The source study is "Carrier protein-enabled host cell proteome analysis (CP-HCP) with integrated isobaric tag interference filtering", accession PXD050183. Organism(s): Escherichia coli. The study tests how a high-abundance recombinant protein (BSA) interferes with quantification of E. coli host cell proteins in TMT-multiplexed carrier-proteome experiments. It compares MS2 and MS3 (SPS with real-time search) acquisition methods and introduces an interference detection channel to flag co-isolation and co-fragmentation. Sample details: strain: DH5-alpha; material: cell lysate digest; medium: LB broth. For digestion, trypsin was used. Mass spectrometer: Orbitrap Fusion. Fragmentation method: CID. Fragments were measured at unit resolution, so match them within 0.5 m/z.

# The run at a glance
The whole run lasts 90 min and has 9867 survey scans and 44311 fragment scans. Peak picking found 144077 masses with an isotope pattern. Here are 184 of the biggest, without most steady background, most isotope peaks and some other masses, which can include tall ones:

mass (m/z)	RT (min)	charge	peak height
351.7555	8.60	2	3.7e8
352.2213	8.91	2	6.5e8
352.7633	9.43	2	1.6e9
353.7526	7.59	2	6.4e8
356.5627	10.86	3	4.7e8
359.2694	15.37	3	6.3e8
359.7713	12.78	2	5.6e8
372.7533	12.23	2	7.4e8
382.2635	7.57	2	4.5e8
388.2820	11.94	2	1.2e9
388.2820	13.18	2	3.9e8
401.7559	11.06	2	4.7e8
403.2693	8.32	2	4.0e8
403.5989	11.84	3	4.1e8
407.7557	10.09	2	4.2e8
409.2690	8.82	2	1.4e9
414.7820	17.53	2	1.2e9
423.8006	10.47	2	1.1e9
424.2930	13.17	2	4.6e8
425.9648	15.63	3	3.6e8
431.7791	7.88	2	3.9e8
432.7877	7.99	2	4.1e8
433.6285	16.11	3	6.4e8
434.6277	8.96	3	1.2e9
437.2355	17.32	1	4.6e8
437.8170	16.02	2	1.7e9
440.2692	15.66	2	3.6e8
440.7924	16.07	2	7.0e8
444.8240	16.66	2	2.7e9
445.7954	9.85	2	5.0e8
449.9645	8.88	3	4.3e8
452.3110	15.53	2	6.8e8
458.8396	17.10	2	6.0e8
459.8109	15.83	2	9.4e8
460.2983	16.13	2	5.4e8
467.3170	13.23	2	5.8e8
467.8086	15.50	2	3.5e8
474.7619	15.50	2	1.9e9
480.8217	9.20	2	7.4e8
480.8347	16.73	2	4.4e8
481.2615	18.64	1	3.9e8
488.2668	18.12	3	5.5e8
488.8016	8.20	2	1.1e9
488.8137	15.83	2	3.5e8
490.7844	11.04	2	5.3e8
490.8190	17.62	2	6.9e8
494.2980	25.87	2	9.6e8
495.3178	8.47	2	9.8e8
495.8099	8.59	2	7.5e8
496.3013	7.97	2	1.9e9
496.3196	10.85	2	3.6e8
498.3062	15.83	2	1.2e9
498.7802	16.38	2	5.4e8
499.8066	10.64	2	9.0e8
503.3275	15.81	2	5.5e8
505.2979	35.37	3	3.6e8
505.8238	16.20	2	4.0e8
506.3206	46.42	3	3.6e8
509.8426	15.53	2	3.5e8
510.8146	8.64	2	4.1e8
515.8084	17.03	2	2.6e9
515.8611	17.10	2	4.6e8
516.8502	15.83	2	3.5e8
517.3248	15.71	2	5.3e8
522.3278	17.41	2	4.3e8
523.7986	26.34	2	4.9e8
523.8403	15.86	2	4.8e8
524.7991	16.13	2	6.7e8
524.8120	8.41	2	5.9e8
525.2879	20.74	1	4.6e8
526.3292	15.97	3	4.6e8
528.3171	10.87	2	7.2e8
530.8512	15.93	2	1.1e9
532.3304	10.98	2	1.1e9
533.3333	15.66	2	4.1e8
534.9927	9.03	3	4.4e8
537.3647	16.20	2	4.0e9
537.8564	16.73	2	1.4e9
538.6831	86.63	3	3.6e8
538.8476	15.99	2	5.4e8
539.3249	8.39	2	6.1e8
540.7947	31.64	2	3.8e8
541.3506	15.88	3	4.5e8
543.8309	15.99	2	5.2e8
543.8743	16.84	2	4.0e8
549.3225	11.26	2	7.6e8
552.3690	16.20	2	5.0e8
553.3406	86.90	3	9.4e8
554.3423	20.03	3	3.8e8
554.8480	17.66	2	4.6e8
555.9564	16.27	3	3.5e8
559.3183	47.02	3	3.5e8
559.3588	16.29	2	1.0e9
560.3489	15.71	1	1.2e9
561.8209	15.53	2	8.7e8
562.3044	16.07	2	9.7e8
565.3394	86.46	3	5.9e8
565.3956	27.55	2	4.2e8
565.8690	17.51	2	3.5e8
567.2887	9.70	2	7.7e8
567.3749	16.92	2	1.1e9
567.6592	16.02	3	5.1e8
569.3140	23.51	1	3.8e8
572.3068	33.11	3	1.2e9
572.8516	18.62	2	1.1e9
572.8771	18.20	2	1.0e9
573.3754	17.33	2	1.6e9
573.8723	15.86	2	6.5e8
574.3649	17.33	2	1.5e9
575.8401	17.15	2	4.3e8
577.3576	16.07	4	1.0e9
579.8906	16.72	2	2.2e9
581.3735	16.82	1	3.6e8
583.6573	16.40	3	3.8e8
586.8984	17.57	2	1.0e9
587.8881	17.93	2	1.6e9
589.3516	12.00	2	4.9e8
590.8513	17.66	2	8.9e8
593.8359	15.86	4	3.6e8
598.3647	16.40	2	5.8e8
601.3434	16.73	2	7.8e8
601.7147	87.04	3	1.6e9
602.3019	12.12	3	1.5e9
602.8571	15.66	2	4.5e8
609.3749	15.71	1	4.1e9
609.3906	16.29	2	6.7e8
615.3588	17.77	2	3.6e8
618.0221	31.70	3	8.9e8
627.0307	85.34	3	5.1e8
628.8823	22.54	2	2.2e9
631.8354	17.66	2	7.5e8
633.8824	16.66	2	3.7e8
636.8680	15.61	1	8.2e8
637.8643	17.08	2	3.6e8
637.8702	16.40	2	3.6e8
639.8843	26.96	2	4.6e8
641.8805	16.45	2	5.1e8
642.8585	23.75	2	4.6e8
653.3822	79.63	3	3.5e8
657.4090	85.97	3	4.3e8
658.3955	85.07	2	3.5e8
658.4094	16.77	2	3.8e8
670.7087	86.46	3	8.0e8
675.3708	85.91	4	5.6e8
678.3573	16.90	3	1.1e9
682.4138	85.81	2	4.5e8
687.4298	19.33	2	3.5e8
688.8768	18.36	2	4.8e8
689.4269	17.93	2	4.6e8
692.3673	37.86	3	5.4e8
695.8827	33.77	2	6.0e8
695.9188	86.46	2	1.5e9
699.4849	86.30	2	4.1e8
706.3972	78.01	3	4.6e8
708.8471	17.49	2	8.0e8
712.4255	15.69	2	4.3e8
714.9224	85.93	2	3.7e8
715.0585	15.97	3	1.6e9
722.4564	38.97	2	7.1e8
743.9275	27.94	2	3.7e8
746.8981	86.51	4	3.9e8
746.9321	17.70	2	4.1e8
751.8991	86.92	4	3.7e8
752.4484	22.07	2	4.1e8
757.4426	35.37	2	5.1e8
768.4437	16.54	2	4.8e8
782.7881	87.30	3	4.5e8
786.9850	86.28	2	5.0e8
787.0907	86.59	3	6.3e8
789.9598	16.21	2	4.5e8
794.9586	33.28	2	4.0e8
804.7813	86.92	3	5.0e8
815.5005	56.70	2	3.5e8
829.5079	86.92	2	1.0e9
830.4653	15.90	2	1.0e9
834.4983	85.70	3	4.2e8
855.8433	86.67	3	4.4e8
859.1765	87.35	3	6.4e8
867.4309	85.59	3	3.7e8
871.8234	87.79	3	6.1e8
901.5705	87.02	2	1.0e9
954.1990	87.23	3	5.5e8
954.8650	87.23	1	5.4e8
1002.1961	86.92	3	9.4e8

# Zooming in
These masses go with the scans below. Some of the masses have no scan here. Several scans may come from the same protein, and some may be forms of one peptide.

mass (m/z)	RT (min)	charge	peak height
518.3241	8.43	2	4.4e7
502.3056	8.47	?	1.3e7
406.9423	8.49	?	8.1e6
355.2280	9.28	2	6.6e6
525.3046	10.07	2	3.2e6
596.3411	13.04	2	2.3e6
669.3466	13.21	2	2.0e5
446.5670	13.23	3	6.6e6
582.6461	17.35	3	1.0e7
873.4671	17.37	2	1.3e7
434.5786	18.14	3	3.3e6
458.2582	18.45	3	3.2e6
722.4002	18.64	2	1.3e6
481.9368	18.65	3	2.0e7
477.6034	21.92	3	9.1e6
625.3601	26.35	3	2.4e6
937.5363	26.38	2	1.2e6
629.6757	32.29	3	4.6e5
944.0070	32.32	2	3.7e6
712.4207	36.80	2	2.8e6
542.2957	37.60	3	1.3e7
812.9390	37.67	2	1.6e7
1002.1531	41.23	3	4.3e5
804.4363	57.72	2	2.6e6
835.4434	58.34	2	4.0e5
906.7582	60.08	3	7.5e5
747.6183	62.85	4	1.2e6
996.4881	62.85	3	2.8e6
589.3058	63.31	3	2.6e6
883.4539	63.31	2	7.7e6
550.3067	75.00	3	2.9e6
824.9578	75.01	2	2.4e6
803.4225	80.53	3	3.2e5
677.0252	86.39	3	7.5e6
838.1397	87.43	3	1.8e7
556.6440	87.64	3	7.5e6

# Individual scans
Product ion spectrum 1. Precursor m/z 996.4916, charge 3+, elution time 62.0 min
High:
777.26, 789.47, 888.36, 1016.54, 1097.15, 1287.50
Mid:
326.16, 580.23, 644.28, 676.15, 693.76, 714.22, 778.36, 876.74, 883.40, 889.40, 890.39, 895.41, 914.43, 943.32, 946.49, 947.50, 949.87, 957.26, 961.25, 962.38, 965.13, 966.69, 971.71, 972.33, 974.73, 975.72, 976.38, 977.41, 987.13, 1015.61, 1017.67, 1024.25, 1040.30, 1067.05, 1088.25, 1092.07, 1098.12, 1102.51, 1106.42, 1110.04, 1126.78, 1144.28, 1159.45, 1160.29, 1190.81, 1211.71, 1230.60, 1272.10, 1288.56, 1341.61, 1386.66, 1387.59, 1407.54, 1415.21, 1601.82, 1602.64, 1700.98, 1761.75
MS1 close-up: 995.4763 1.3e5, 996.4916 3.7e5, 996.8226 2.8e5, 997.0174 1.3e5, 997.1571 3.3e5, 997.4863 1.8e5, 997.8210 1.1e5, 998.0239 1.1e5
Labelled peaks:
777.26  y6
914.43  y7
1102.51  y9
1159.45  y10
580.23  y10++
1230.60  y11
644.28  y12++
1386.66  y13
693.76  y13++
1761.75  y16
676.15  b4
789.47  b5
888.36  b6
1016.54  b7
1341.61  b10
1601.82  b12
1700.98  b13
943.32  b16++
1106.42  b19++
1407.54  b24++
1097.15  b19-H2O++
1287.50  y12 or y23++
778.36  y6 13C
889.40  b6 13C
1017.67  b7 13C
1387.59  y13 13C
1602.64  b12 13C
Leading candidate: [+229.1629]-QGC[+57.0215]TIVQPLDMEVGAGTSHPMTC[+57.0215]LR
Match confidence: 99%
Source protein: Glycine--tRNA ligase alpha subunit (glyQ, P67026)

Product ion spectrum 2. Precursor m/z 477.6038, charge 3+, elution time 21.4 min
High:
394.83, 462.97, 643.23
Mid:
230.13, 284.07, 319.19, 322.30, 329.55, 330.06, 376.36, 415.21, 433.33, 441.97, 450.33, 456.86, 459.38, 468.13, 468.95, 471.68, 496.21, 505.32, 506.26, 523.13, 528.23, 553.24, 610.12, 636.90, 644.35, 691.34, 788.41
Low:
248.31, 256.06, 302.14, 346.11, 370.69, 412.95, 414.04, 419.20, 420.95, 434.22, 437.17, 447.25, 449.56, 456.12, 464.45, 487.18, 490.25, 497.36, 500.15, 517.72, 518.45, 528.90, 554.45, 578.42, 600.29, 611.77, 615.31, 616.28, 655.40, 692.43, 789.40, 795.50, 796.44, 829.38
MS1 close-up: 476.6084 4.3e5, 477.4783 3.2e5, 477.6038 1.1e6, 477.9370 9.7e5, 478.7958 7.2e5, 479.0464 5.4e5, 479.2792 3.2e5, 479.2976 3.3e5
Labelled peaks:
376.36  y1
505.32  y2
691.34  y3
788.41  y4
394.83  y4++
468.13  y5++
496.21  b2
643.23  b3
370.69  b4++
459.38  y5-H2O++
615.31  a3
471.68  prec-H2O+++
497.36  b2 13C
506.26  y2 13C
644.35  b3 13C
692.43  y3 13C
789.40  y4 13C
Leading candidate: [+229.1629]-EHFPWEK[+229.1629]
Match confidence: 95%
Source protein: S-adenosylmethionine synthase (metK, P0A819)

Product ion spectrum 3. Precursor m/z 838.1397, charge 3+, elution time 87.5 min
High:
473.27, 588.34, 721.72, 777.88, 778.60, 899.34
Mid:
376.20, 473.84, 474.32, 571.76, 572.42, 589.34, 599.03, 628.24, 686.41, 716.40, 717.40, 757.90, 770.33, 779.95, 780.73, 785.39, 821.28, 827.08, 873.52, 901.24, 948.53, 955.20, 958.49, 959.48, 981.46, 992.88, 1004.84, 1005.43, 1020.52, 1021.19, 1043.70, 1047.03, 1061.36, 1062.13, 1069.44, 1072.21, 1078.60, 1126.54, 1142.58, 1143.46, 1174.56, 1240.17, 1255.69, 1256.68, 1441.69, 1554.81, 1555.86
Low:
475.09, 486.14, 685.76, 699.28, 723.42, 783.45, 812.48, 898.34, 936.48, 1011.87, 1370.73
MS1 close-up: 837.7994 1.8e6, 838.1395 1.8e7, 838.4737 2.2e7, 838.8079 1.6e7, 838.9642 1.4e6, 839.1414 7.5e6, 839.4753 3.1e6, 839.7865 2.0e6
Labelled peaks:
376.20  y1
473.27  y2
588.34  y3
716.40  y4
958.49  y6
770.33  b5
1255.69  b10
628.24  b10++
1441.69  b12
721.72  b12++
1554.81  b13
777.88  b13++
899.34  b15++
1020.52  b17++
1069.44  b18++
699.28  y4-NH3
571.76  b9++ or y8++
1142.58  y8 or b9
589.34  y3 13C
1256.68  b10 13C
Leading candidate: [+229.1629]-IADQISDAVLDAILEQDPK[+229.1629]
Match confidence: 99%
Source protein: S-adenosylmethionine synthase (metK, P0A819)

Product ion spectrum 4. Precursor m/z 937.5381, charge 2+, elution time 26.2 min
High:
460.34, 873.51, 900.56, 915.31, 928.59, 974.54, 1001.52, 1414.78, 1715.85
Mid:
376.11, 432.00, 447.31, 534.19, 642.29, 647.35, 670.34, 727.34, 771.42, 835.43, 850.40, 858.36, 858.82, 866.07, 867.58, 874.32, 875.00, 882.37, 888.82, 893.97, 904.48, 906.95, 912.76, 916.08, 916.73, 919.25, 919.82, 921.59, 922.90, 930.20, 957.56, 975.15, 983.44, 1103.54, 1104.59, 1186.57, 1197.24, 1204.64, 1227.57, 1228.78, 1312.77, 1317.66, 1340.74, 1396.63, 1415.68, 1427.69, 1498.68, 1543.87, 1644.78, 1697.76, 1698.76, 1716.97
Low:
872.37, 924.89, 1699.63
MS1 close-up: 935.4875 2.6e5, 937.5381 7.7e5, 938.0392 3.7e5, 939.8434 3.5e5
Labelled peaks:
376.11  y1
447.31  y2
534.19  y3
647.35  y4
873.51  y6
974.54  y7
1103.54  y8
1204.64  y9
1317.66  y10
1414.78  y11
1543.87  y12
460.34  b2
670.34  b4
771.42  b5
900.56  b6
1001.52  b7
1227.57  b9
1340.74  b10
1427.69  b11
1498.68  b12
957.56  y7-NH3
1186.57  y9-H2O
882.37  b6-H2O
983.44  b7-H2O
642.29  a4
872.37  a6
1312.77  a10
928.59  prec-H2O++
874.32  y6 13C
1104.59  y8 13C
1415.68  y11 13C
Leading candidate: [+229.1629]-TEPLTETPELSAK[+229.1629]
Match confidence: 99%
Source protein: Trehalose-6-phosphate phosphatase (otsB, P31678)

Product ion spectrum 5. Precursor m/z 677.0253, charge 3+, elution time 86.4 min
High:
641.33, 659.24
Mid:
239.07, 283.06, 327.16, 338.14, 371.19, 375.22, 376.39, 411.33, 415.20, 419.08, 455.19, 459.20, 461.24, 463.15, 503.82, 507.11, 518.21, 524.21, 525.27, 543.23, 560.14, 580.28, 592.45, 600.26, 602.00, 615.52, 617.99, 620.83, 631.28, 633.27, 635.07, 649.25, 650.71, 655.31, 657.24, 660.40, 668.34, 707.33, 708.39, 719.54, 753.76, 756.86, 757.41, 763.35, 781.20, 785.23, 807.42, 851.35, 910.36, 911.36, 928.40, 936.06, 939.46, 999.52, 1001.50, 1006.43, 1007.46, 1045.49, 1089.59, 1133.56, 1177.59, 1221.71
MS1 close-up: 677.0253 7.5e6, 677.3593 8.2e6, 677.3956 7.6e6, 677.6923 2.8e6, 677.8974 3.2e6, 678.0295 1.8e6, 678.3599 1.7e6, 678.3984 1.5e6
Labelled peaks:
411.33  y3
524.21  y4
327.16  y5++
781.20  y6
910.36  y7
807.42  y13++
707.33  b4
1006.43  b7
753.76  b11++
928.40  b14++
763.35  y6-H2O
708.39  b4 13C
911.36  y7 13C
Leading candidate: [+229.1629]-ADQYLDALEQEIVHR
Match confidence: 90%
Source protein: Oxygen-independent coproporphyrinogen III oxidase (hemN, P32131)

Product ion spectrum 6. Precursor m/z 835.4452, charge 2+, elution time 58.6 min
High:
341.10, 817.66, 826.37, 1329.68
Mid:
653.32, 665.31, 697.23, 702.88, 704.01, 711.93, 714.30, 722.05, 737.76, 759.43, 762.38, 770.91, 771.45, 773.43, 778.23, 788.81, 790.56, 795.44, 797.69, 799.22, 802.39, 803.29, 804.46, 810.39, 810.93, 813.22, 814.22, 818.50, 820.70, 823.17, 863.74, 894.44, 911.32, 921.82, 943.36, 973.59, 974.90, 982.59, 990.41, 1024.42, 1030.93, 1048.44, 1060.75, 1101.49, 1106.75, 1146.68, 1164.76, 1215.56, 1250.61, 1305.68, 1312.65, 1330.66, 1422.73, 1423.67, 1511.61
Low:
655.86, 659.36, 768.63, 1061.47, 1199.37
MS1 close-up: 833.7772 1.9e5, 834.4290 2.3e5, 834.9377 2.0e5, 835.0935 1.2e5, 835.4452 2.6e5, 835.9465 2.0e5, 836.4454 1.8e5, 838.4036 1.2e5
Labelled peaks:
341.10  y3
697.23  y6
810.39  y7
911.32  y8
1024.42  y9
759.43  b5
973.59  b7
1101.49  b8
1215.56  b9
1329.68  b10
894.44  y8-NH3
1250.61  y11-H2O
1312.65  b10-NH3
826.37  prec-H2O++
1330.66  b10 13C
Leading candidate: [+229.1629]-DGLMLTLQNNPPQ
Match confidence: 99%
Source protein: Protein HemY (hemY, P0ACB9)

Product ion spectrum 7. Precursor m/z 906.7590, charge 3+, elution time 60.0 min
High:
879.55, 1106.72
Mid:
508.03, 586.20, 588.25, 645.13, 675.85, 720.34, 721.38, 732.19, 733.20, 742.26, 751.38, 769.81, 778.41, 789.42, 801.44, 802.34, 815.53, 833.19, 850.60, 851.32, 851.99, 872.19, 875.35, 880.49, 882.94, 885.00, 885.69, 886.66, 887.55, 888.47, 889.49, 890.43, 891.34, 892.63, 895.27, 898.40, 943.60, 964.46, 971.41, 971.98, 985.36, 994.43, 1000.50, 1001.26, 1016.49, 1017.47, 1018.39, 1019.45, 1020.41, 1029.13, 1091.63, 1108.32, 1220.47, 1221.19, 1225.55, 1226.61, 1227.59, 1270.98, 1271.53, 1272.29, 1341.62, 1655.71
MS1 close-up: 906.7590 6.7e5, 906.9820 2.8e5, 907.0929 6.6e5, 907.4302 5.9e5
Compared with scan 1, this peptide measures about 269.20 Da lighter. The peaks in common include that scan's b5, b6, b7, b10 and b16++. Moved by the same mass: scan 1's y6 to 508.03 (y4 here), y7 to 645.13 (y5 here), y9 to 833.19 (y7 here).
Labelled peaks:
508.03  y4
645.13  y5
732.19  y6
833.19  y7
851.99  y16++
789.42  b5
888.47  b6
1016.49  b7
1341.62  b10
801.44  b12++
879.55  b14++
943.60  b16++
994.43  b17++
1220.47  b21++
1270.98  b22++
Leading candidate: [+229.1629]-QGC[+57.0215]TIVQPLDMEVGAGTSHPMTC[+57.0215]
Match confidence: 99%
Source protein: Glycine--tRNA ligase alpha subunit (glyQ, P67026)

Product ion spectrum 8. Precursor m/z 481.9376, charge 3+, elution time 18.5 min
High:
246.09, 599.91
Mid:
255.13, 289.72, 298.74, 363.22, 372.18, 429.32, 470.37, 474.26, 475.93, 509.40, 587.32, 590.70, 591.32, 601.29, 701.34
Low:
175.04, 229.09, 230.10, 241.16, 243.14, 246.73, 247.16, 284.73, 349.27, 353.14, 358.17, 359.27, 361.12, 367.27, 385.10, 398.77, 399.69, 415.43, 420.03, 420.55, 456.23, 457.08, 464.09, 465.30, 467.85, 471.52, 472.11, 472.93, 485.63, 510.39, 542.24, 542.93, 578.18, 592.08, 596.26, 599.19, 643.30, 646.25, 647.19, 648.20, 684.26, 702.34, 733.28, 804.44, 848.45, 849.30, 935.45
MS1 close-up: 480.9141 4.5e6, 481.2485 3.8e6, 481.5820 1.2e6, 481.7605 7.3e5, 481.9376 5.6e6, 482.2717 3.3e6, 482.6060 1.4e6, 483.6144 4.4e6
Labelled peaks:
246.09  y2
361.12  y3
474.26  y4
587.32  y5
701.34  y6
848.45  y7
935.45  y8
509.40  b3
255.13  b3++
298.74  b4++
429.32  b6++
485.63  b7++
542.24  b8++
599.91  b9++
456.23  y4-H2O
590.70  b9-H2O++
475.93  prec-H2O+++
510.39  b3 13C
702.34  y6 13C
849.30  y7 13C
Leading candidate: [+229.1629]-AAHSFNLLDAR
Match confidence: 99%
Source protein: Glycine--tRNA ligase alpha subunit (glyQ, P67026)

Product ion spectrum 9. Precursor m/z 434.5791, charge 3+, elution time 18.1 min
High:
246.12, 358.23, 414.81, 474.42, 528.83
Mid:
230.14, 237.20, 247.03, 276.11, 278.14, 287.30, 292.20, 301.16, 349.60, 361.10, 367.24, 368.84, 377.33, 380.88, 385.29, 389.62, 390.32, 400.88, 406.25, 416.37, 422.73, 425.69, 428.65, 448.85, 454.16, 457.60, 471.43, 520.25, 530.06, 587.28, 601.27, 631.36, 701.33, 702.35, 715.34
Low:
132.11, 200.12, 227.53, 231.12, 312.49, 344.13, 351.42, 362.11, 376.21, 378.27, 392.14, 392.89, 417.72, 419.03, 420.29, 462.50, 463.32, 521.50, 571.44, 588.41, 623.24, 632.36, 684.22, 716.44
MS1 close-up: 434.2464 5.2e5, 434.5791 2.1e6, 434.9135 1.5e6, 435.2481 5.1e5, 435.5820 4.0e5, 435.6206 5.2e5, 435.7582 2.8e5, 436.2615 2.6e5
Relative to scan 8, this peptide measures about 142.08 Da lighter. Shared peaks include that scan's y2, y3, y5 and y6. Shifted by that mass, divided by the ion's charge: scan 8's b3 to 367.24 (b1 here), b6++ to 358.23 (b4++ here), b7++ to 414.81 (b5++ here), b8++ to 471.43 (b6++ here), b9++ to 528.83 (b7++ here).
Labelled peaks:
246.12  y2
361.10  y3
587.28  y5
701.33  y6
367.24  b1
454.16  b2
601.27  b3
301.16  b3++
715.34  b4
358.23  b4++
414.81  b5++
471.43  b6++
528.83  b7++
344.13  y3-NH3
520.25  b7-NH3++ or b7-H2O++
428.65  prec-H2O+++
362.11  y3 13C
588.41  y5 13C
702.35  y6 13C
716.44  b4 13C
Leading candidate: [+229.1629]-HSFNLLDAR
Match confidence: 99%
Source protein: Glycine--tRNA ligase alpha subunit (glyQ, P67026)

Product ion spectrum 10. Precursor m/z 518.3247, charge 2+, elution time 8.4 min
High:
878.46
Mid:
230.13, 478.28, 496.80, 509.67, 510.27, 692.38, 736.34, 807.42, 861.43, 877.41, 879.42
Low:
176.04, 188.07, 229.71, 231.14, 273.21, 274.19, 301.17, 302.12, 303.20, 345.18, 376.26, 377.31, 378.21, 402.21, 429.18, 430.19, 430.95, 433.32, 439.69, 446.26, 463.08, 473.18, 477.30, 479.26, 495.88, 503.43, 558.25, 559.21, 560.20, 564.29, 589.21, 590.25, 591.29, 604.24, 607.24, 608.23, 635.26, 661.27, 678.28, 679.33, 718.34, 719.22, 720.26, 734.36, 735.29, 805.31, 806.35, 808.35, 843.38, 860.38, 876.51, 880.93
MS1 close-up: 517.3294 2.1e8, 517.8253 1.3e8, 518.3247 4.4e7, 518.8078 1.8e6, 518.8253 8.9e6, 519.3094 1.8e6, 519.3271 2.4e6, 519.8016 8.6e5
Labelled peaks: none
Leading candidate: unknown

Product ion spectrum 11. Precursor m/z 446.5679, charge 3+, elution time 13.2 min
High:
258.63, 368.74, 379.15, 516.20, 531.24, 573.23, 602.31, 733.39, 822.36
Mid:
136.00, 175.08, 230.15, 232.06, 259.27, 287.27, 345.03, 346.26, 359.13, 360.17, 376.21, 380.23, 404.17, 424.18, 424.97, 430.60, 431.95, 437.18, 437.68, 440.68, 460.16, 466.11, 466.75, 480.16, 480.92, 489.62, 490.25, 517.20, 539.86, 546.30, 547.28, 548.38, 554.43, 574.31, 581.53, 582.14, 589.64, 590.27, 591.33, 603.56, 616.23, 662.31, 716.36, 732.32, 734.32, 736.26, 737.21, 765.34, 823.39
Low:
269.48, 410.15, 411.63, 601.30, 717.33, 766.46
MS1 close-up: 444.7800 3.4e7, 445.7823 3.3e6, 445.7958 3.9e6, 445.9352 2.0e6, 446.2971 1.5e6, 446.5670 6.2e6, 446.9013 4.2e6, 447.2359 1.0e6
Labelled peaks:
175.08  y1
232.06  y2
379.15  y3
516.20  y4
258.63  y4++
573.23  y5
287.27  y5++
736.26  y6
368.74  y6++
404.17  y7++
490.25  y9++
359.13  b1
460.16  b2
531.24  b3
602.31  b4
765.34  b5
822.36  b6
411.63  b6++
480.16  b7++
582.14  b9++
440.68  prec-H2O+++
136.00  immonium Y
380.23  y3 13C
517.20  y4 13C
737.21  y6 13C
766.46  b5 13C
823.39  b6 13C
Leading candidate: [+229.1629]-ETAAYGHFGR
Match confidence: 99%
Source protein: S-adenosylmethionine synthase (metK, P0A819)

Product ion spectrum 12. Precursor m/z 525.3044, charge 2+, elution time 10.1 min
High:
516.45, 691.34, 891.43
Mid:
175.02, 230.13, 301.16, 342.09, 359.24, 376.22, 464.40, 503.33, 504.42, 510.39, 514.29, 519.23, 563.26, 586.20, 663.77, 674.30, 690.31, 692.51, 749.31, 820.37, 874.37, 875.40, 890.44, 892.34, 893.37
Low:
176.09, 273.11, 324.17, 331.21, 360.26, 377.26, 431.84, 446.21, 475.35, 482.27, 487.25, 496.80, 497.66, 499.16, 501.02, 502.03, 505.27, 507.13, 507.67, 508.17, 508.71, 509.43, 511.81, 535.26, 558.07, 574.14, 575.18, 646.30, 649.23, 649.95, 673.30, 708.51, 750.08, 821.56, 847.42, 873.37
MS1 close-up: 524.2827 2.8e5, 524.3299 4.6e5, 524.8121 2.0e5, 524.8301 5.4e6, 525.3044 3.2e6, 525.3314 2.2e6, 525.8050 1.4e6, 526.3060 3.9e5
Labelled peaks:
175.02  y1
359.24  y3
487.25  y4
586.20  y5
749.31  y6
301.16  b1
563.26  b3
691.34  b4
875.40  b6
342.09  y3-NH3
446.21  b2-H2O
673.30  b4-H2O
674.30  b4-NH3
273.11  a1
535.26  a3
847.42  a6
516.45  prec-H2O++
692.51  b4 13C
Leading candidate: [+229.1629]-AYVQPSR
Match confidence: 95%
Source protein: Glycine--tRNA ligase alpha subunit (glyQ, P67026)

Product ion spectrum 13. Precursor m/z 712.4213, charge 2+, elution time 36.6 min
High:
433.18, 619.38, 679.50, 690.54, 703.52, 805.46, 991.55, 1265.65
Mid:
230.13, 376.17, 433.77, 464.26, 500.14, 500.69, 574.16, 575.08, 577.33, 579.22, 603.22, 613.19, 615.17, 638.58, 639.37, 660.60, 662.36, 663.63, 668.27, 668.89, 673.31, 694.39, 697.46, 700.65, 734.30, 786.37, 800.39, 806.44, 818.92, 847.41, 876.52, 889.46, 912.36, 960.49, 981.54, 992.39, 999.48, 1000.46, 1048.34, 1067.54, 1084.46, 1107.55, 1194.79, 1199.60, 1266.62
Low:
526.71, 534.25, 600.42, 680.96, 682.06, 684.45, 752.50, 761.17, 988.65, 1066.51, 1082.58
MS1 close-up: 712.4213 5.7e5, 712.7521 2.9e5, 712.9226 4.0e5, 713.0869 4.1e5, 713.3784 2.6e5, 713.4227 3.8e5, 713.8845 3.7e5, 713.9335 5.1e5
Labelled peaks:
376.17  y1
433.18  y2
619.38  y4
734.30  y5
847.41  y6
960.49  y7
1107.55  y8
464.26  b2
577.33  b3
690.54  b4
805.46  b5
876.52  b6
991.55  b7
703.52  prec-H2O++
806.44  b5 13C
992.39  b7 13C
Leading candidate: [+229.1629]-SFLIDADGK[+229.1629]
Match confidence: 99%
Source protein: Putative peroxiredoxin bcp (bcp, P0AE54)

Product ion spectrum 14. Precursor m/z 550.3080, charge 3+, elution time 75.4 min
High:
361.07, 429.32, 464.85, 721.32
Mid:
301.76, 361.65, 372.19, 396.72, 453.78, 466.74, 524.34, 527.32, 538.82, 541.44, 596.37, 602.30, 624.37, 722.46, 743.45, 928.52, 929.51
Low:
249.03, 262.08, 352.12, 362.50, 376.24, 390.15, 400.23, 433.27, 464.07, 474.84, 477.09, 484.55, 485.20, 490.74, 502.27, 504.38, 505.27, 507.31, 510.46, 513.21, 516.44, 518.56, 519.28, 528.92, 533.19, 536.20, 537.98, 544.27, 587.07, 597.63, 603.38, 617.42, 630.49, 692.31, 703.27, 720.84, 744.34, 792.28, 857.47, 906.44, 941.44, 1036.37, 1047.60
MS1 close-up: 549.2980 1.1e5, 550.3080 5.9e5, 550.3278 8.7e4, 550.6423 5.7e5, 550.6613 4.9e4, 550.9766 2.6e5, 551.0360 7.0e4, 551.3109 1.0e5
Labelled peaks:
390.15  y3
624.37  y5
721.32  y6
361.07  y6++
396.72  y7++
906.44  y8
453.78  y8++
527.32  y9++
400.23  b2
596.37  b4
743.45  b5
857.47  b6
429.32  b6++
928.52  b7
464.85  b7++
630.49  b10++
722.46  y6 13C
744.34  b5 13C
929.51  b7 13C
Leading candidate: [+229.1629]-GIPVFNAPFSNTR
Match confidence: 99%
Source protein: D-3-phosphoglycerate dehydrogenase (serA, P0A9T2)

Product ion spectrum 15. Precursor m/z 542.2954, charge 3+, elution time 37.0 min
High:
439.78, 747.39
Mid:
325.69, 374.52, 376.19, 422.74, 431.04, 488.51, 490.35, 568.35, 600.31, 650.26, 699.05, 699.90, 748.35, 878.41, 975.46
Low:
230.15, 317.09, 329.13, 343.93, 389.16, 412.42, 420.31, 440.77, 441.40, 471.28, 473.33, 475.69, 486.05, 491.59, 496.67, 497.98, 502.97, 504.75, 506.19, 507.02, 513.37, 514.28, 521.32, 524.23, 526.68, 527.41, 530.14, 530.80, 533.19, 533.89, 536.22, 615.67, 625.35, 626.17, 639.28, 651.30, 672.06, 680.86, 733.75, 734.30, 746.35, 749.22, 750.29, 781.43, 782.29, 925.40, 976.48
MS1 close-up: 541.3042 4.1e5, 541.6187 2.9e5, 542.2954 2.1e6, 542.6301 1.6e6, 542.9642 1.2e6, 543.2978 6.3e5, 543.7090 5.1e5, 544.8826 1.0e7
Labelled peaks:
376.19  y1
490.35  y2
650.26  y3
325.69  y3++
781.43  y4
878.41  y5
439.78  y5++
513.37  y6++
600.31  b4
747.39  b5
422.74  b6++
975.46  b7
488.51  b7++
568.35  b8++
651.30  y3 13C
748.35  b5 13C
782.29  y4 13C
976.48  b7 13C
Leading candidate: [+229.1629]-EALGFPMC[+57.0215]NK[+229.1629]
Match confidence: 99%
Source protein: Glycine--tRNA ligase alpha subunit (glyQ, P67026)

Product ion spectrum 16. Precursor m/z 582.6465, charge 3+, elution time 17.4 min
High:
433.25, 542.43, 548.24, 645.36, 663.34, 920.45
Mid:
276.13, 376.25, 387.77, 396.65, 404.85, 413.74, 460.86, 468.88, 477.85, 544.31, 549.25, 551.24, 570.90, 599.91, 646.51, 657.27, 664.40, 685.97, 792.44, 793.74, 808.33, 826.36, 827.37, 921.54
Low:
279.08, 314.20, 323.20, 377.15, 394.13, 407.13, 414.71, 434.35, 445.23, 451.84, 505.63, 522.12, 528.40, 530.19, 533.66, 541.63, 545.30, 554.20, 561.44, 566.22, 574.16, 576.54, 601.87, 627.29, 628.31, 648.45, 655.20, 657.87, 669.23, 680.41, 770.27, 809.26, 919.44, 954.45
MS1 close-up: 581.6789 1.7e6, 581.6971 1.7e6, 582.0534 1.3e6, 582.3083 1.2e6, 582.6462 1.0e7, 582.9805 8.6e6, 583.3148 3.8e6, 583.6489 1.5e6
Labelled peaks:
376.25  y1
433.25  y2
548.24  y3
663.34  y4
826.36  y5
413.74  y5++
954.45  y6
477.85  y6++
551.24  y7++
601.87  y8++
445.23  b2
544.31  b3
645.36  b4
792.44  b5
920.45  b6
460.86  b6++
542.43  b7++
599.91  b8++
657.27  b9++
685.97  b10++
404.85  y5-H2O++
387.77  b5-H2O++
434.35  y2 13C
545.30  b3 13C
549.25  y3 13C
646.51  b4 13C
664.40  y4 13C
827.37  y5 13C
921.54  b6 13C
Leading candidate: [+229.1629]-SQVTFQYDDGK[+229.1629]
Match confidence: 99%
Source protein: S-adenosylmethionine synthase (metK, P0A819)

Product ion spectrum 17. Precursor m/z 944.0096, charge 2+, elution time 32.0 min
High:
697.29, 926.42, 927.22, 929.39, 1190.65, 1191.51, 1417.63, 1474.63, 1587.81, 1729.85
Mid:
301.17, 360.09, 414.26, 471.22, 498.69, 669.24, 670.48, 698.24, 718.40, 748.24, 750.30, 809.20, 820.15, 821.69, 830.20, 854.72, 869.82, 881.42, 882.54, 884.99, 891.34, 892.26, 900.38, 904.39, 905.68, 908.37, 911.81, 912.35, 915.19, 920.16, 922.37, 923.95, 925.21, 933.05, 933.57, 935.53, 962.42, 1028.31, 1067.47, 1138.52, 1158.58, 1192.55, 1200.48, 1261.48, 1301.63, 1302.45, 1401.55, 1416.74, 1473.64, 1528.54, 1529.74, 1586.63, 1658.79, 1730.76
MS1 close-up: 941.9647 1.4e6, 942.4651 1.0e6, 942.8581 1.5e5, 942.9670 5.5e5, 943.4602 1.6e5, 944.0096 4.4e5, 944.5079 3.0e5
Against scan 12, the neutral mass is about 837.41 Da heavier. Recurring here: that scan's b1. Shifted by that mass: scan 12's b4 to 1528.54 (b13 here), y6 to 1586.63 (y15 here).
Labelled peaks:
891.34  y8
962.42  y9
1190.65  y11
1416.74  y13
1473.64  y14
1586.63  y15
301.17  b1
414.26  b2
471.22  b3
697.29  b5
1067.47  b9
1138.52  b10
1301.63  b11
1528.54  b13
1302.45  y12-NH3
908.37  b7-NH3
669.24  a5
892.26  y8 13C
Leading candidate: [+229.1629]-ALGPEPMAAAYVQPSR
Match confidence: 99%
Source protein: Glycine--tRNA ligase alpha subunit (glyQ, P67026)

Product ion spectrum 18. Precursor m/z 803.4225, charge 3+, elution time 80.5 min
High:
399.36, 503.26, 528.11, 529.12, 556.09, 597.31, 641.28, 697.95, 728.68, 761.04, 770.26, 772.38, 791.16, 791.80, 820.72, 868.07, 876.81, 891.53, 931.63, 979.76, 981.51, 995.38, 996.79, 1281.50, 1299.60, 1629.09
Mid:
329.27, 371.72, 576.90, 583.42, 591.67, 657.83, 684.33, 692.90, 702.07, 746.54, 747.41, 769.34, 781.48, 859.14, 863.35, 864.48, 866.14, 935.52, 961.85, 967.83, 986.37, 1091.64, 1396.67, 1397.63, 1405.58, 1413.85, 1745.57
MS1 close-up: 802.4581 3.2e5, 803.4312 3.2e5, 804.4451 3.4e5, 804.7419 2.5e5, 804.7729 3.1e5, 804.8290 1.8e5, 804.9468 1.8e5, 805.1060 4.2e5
Labelled peaks: none
Leading candidate: none found

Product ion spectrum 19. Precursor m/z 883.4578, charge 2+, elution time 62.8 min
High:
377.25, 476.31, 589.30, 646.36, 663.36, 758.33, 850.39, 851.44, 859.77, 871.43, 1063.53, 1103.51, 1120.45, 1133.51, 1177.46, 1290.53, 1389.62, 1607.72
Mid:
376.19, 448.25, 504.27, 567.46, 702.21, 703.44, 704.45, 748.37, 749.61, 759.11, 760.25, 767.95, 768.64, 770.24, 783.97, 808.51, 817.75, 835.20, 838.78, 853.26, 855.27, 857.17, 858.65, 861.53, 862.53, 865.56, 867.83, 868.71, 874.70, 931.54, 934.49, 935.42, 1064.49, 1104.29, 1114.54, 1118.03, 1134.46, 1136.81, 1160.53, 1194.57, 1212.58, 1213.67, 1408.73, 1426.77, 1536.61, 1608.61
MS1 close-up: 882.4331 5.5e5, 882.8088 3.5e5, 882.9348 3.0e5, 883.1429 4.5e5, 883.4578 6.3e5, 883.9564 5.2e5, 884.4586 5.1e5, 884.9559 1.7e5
Labelled peaks:
663.36  y6
835.20  y8
1063.53  y10
1120.45  y11
1177.46  y12
1290.53  y13
1389.62  y14
377.25  b1
476.31  b2
646.36  b4
703.44  b5
931.54  b7
1103.51  b9
448.25  a2
589.30  b3 or y12++
874.70  prec-H2O++
704.45  b5 13C
1064.49  y10 13C
Leading candidate: [+229.1629]-FVIGGPMGDC[+57.0215]GLTGR
Match confidence: 99%
Source protein: S-adenosylmethionine synthase (metK, P0A819)

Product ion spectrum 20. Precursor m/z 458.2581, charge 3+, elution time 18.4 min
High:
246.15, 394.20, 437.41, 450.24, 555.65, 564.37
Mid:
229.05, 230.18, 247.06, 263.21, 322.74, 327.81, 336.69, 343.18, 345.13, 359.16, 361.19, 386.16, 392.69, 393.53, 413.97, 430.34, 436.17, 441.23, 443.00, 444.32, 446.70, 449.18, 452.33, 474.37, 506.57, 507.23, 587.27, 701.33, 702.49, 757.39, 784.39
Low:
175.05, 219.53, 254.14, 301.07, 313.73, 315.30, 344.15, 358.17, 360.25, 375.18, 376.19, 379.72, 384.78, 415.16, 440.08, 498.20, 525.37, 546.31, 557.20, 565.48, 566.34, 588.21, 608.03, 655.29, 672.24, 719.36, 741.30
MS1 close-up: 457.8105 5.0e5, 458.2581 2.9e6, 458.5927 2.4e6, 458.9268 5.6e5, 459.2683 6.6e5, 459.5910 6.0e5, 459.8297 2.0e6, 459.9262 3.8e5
Compared with scan 9, the neutral mass is about 71.04 Da heavier. The peaks in common include that scan's y2, y3, y5 and y6. Shifted by that mass, divided by the ion's charge: that scan's b2 to 525.37 (b3 here), b3 to 672.24 (b4 here), b4++ to 394.20 (b5++ here), b5++ to 450.24 (b6++ here), b7++ to 564.37 (b8++ here).
Labelled peaks:
175.05  y1
246.15  y2
361.19  y3
474.37  y4
587.27  y5
701.33  y6
301.07  b1
525.37  b3
672.24  b4
394.20  b5++
450.24  b6++
564.37  b8++
343.18  y3-H2O
441.23  b6-H2O++
452.33  prec-H2O+++
588.21  y5 13C
702.49  y6 13C
Leading candidate: [+229.1629]-AHSFNLLDAR
Match confidence: 99%
Source protein: Glycine--tRNA ligase alpha subunit (glyQ, P67026)

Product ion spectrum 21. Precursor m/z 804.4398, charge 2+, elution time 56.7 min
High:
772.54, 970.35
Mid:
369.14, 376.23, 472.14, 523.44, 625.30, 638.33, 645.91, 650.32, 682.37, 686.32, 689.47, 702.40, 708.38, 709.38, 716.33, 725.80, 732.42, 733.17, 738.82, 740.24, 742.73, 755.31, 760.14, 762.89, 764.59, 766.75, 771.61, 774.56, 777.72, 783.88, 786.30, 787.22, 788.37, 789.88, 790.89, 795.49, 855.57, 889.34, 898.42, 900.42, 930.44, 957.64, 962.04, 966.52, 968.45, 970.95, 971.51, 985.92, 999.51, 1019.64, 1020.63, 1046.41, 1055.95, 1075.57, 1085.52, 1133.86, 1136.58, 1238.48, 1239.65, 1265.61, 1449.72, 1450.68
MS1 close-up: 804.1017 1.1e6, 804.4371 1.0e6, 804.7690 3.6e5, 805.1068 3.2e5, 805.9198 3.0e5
Labelled peaks:
376.23  y1
523.44  y2
638.33  y3
900.42  y5
999.51  y6
1136.58  y7
1265.61  y8
472.14  b2
708.38  b4
855.57  b5
970.35  b6
1085.52  b7
795.49  prec-H2O++
Leading candidate: [+229.1629]-IEHVFDDFK[+229.1629]
Match confidence: 90%
Source protein: Putative peroxiredoxin bcp (bcp, P0AE54)

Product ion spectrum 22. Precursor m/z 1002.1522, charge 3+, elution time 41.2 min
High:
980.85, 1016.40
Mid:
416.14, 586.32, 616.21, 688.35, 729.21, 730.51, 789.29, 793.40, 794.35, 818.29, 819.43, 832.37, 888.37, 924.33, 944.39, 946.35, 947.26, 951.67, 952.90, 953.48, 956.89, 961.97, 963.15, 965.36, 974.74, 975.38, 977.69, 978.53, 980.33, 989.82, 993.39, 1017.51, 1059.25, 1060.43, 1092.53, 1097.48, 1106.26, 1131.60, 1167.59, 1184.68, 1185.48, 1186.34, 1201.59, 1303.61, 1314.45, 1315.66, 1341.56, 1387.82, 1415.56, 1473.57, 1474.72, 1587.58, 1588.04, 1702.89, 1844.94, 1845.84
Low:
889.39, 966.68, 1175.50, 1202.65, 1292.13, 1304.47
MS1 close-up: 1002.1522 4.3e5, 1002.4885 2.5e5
Labelled peaks:
793.40  y6
1175.50  y10
1303.61  y12
946.35  y17++
789.29  b5
888.37  b6
1016.40  b7
1341.56  b10
1106.26  b19++
1097.48  b19-H2O++ or b19-NH3++
1304.47  y12 13C
Leading candidate: [+229.1629]-QGC[+57.0215]TIVQPLDMEVGAGTSHPM[+15.9949]TC[+57.0215]LR via the M+1 peak
Match confidence: 50%
Not ruled out: anything else (prob. 50%)
Source protein: Glycine--tRNA ligase alpha subunit (glyQ, P67026), if the peptide is right

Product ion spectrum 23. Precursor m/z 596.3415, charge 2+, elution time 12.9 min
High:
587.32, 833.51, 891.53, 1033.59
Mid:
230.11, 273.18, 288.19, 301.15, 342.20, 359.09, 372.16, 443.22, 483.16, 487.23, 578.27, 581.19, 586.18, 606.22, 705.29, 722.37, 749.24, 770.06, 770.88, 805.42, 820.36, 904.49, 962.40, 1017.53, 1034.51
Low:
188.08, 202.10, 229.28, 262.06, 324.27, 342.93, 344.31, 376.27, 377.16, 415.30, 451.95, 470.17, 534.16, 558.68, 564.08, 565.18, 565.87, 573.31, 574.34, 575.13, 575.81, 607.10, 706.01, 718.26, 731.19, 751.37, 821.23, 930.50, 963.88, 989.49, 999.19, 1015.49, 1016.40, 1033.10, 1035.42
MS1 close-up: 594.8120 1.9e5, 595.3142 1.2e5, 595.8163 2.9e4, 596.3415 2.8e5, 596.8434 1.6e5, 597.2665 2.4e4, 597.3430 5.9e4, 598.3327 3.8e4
Relative to scan 12, the neutral mass is about 142.07 Da heavier. Shared peaks include that scan's b1, y3, y4, y5 and y6. Moved by the same mass: scan 12's b3 to 705.29 (b5 here), b4 to 833.51 (b6 here), b6 to 1017.53 (b8 here).
Labelled peaks:
262.06  y2
359.09  y3
487.23  y4
586.18  y5
749.24  y6
820.36  y7
891.53  y8
301.15  b1
372.16  b2
443.22  b3
606.22  b4
705.29  b5
833.51  b6
930.50  b7
1017.53  b8
342.20  y3-NH3
470.17  y4-NH3
273.18  a1
344.31  a2
415.30  a3
578.27  a4
805.42  a6
587.32  prec-H2O++
607.10  b4 13C
821.23  y7 13C
Leading candidate: [+229.1629]-AAAYVQPSR
Match confidence: 99%
Source protein: Glycine--tRNA ligase alpha subunit (glyQ, P67026)

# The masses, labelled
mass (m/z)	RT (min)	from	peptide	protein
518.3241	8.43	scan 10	no label	-
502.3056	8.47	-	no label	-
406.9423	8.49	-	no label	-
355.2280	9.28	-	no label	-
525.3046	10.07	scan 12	[+229.1629]-AYVQPSR	glyQ
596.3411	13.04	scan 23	[+229.1629]-AAAYVQPSR	glyQ
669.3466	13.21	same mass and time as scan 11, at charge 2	[+229.1629]-ETAAYGHFGR	metK
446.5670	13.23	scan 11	[+229.1629]-ETAAYGHFGR	metK
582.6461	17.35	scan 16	[+229.1629]-SQVTFQYDDGK[+229.1629]	metK
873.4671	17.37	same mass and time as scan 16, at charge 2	[+229.1629]-SQVTFQYDDGK[+229.1629]	metK
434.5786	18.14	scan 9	[+229.1629]-HSFNLLDAR	glyQ
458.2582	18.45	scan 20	[+229.1629]-AHSFNLLDAR	glyQ
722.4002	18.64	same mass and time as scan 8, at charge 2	[+229.1629]-AAHSFNLLDAR	glyQ
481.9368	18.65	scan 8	[+229.1629]-AAHSFNLLDAR	glyQ
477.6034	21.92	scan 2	[+229.1629]-EHFPWEK[+229.1629]	metK
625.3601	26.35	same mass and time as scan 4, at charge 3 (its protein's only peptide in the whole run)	[+229.1629]-TEPLTETPELSAK[+229.1629]	otsB (rests on one peptide)
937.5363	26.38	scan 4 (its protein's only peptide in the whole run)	[+229.1629]-TEPLTETPELSAK[+229.1629]	otsB (rests on one peptide)
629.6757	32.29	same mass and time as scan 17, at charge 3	[+229.1629]-ALGPEPMAAAYVQPSR	glyQ
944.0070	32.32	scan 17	[+229.1629]-ALGPEPMAAAYVQPSR	glyQ
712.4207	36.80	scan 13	[+229.1629]-SFLIDADGK[+229.1629]	bcp
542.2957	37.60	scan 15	[+229.1629]-EALGFPMC[+57.0215]NK[+229.1629]	glyQ
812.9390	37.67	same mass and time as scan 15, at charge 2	[+229.1629]-EALGFPMC[+57.0215]NK[+229.1629]	glyQ
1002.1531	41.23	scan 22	[+229.1629]-QGC[+57.0215]TIVQPLDMEVGAGTSHPM[+15.9949]TC[+57.0215]LR via the M+1 peak (only a guess)	glyQ, if the peptide is right
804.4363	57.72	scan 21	[+229.1629]-IEHVFDDFK[+229.1629]	bcp
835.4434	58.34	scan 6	[+229.1629]-DGLMLTLQNNPPQ	hemY
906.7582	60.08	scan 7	[+229.1629]-QGC[+57.0215]TIVQPLDMEVGAGTSHPMTC[+57.0215]	glyQ
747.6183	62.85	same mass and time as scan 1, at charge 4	[+229.1629]-QGC[+57.0215]TIVQPLDMEVGAGTSHPMTC[+57.0215]LR	glyQ
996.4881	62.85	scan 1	[+229.1629]-QGC[+57.0215]TIVQPLDMEVGAGTSHPMTC[+57.0215]LR	glyQ
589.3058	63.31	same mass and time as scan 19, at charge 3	[+229.1629]-FVIGGPMGDC[+57.0215]GLTGR	metK
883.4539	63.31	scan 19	[+229.1629]-FVIGGPMGDC[+57.0215]GLTGR	metK
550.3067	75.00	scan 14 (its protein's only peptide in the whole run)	[+229.1629]-GIPVFNAPFSNTR	serA (rests on one peptide)
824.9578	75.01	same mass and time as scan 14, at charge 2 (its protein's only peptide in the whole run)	[+229.1629]-GIPVFNAPFSNTR	serA (rests on one peptide)
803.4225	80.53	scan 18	no label	-
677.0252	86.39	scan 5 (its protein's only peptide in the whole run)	[+229.1629]-ADQYLDALEQEIVHR	hemN (rests on one peptide)
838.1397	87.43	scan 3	[+229.1629]-IADQISDAVLDAILEQDPK[+229.1629]	metK
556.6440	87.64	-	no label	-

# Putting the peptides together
- Scans 1, 7, 8, 9, 12, 15, 17, 20 and 23: 9 peptides of Glycine--tRNA ligase alpha subunit (glyQ, P67026). These scans cover residues 23-63, 251-261 and 292-301 of its 303 residues. Scan 22 may belong here too.
- Scans 2, 3, 11, 16 and 19: 5 peptides of S-adenosylmethionine synthase (metK, P0A819). These scans cover residues 19-37, 167-177, 231-245 and 354-370 of its 384 residues.
- Scans 13 and 21: 2 peptides of Putative peroxiredoxin bcp (bcp, P0AE54). These scans cover residues 123-140 of its 156 residues.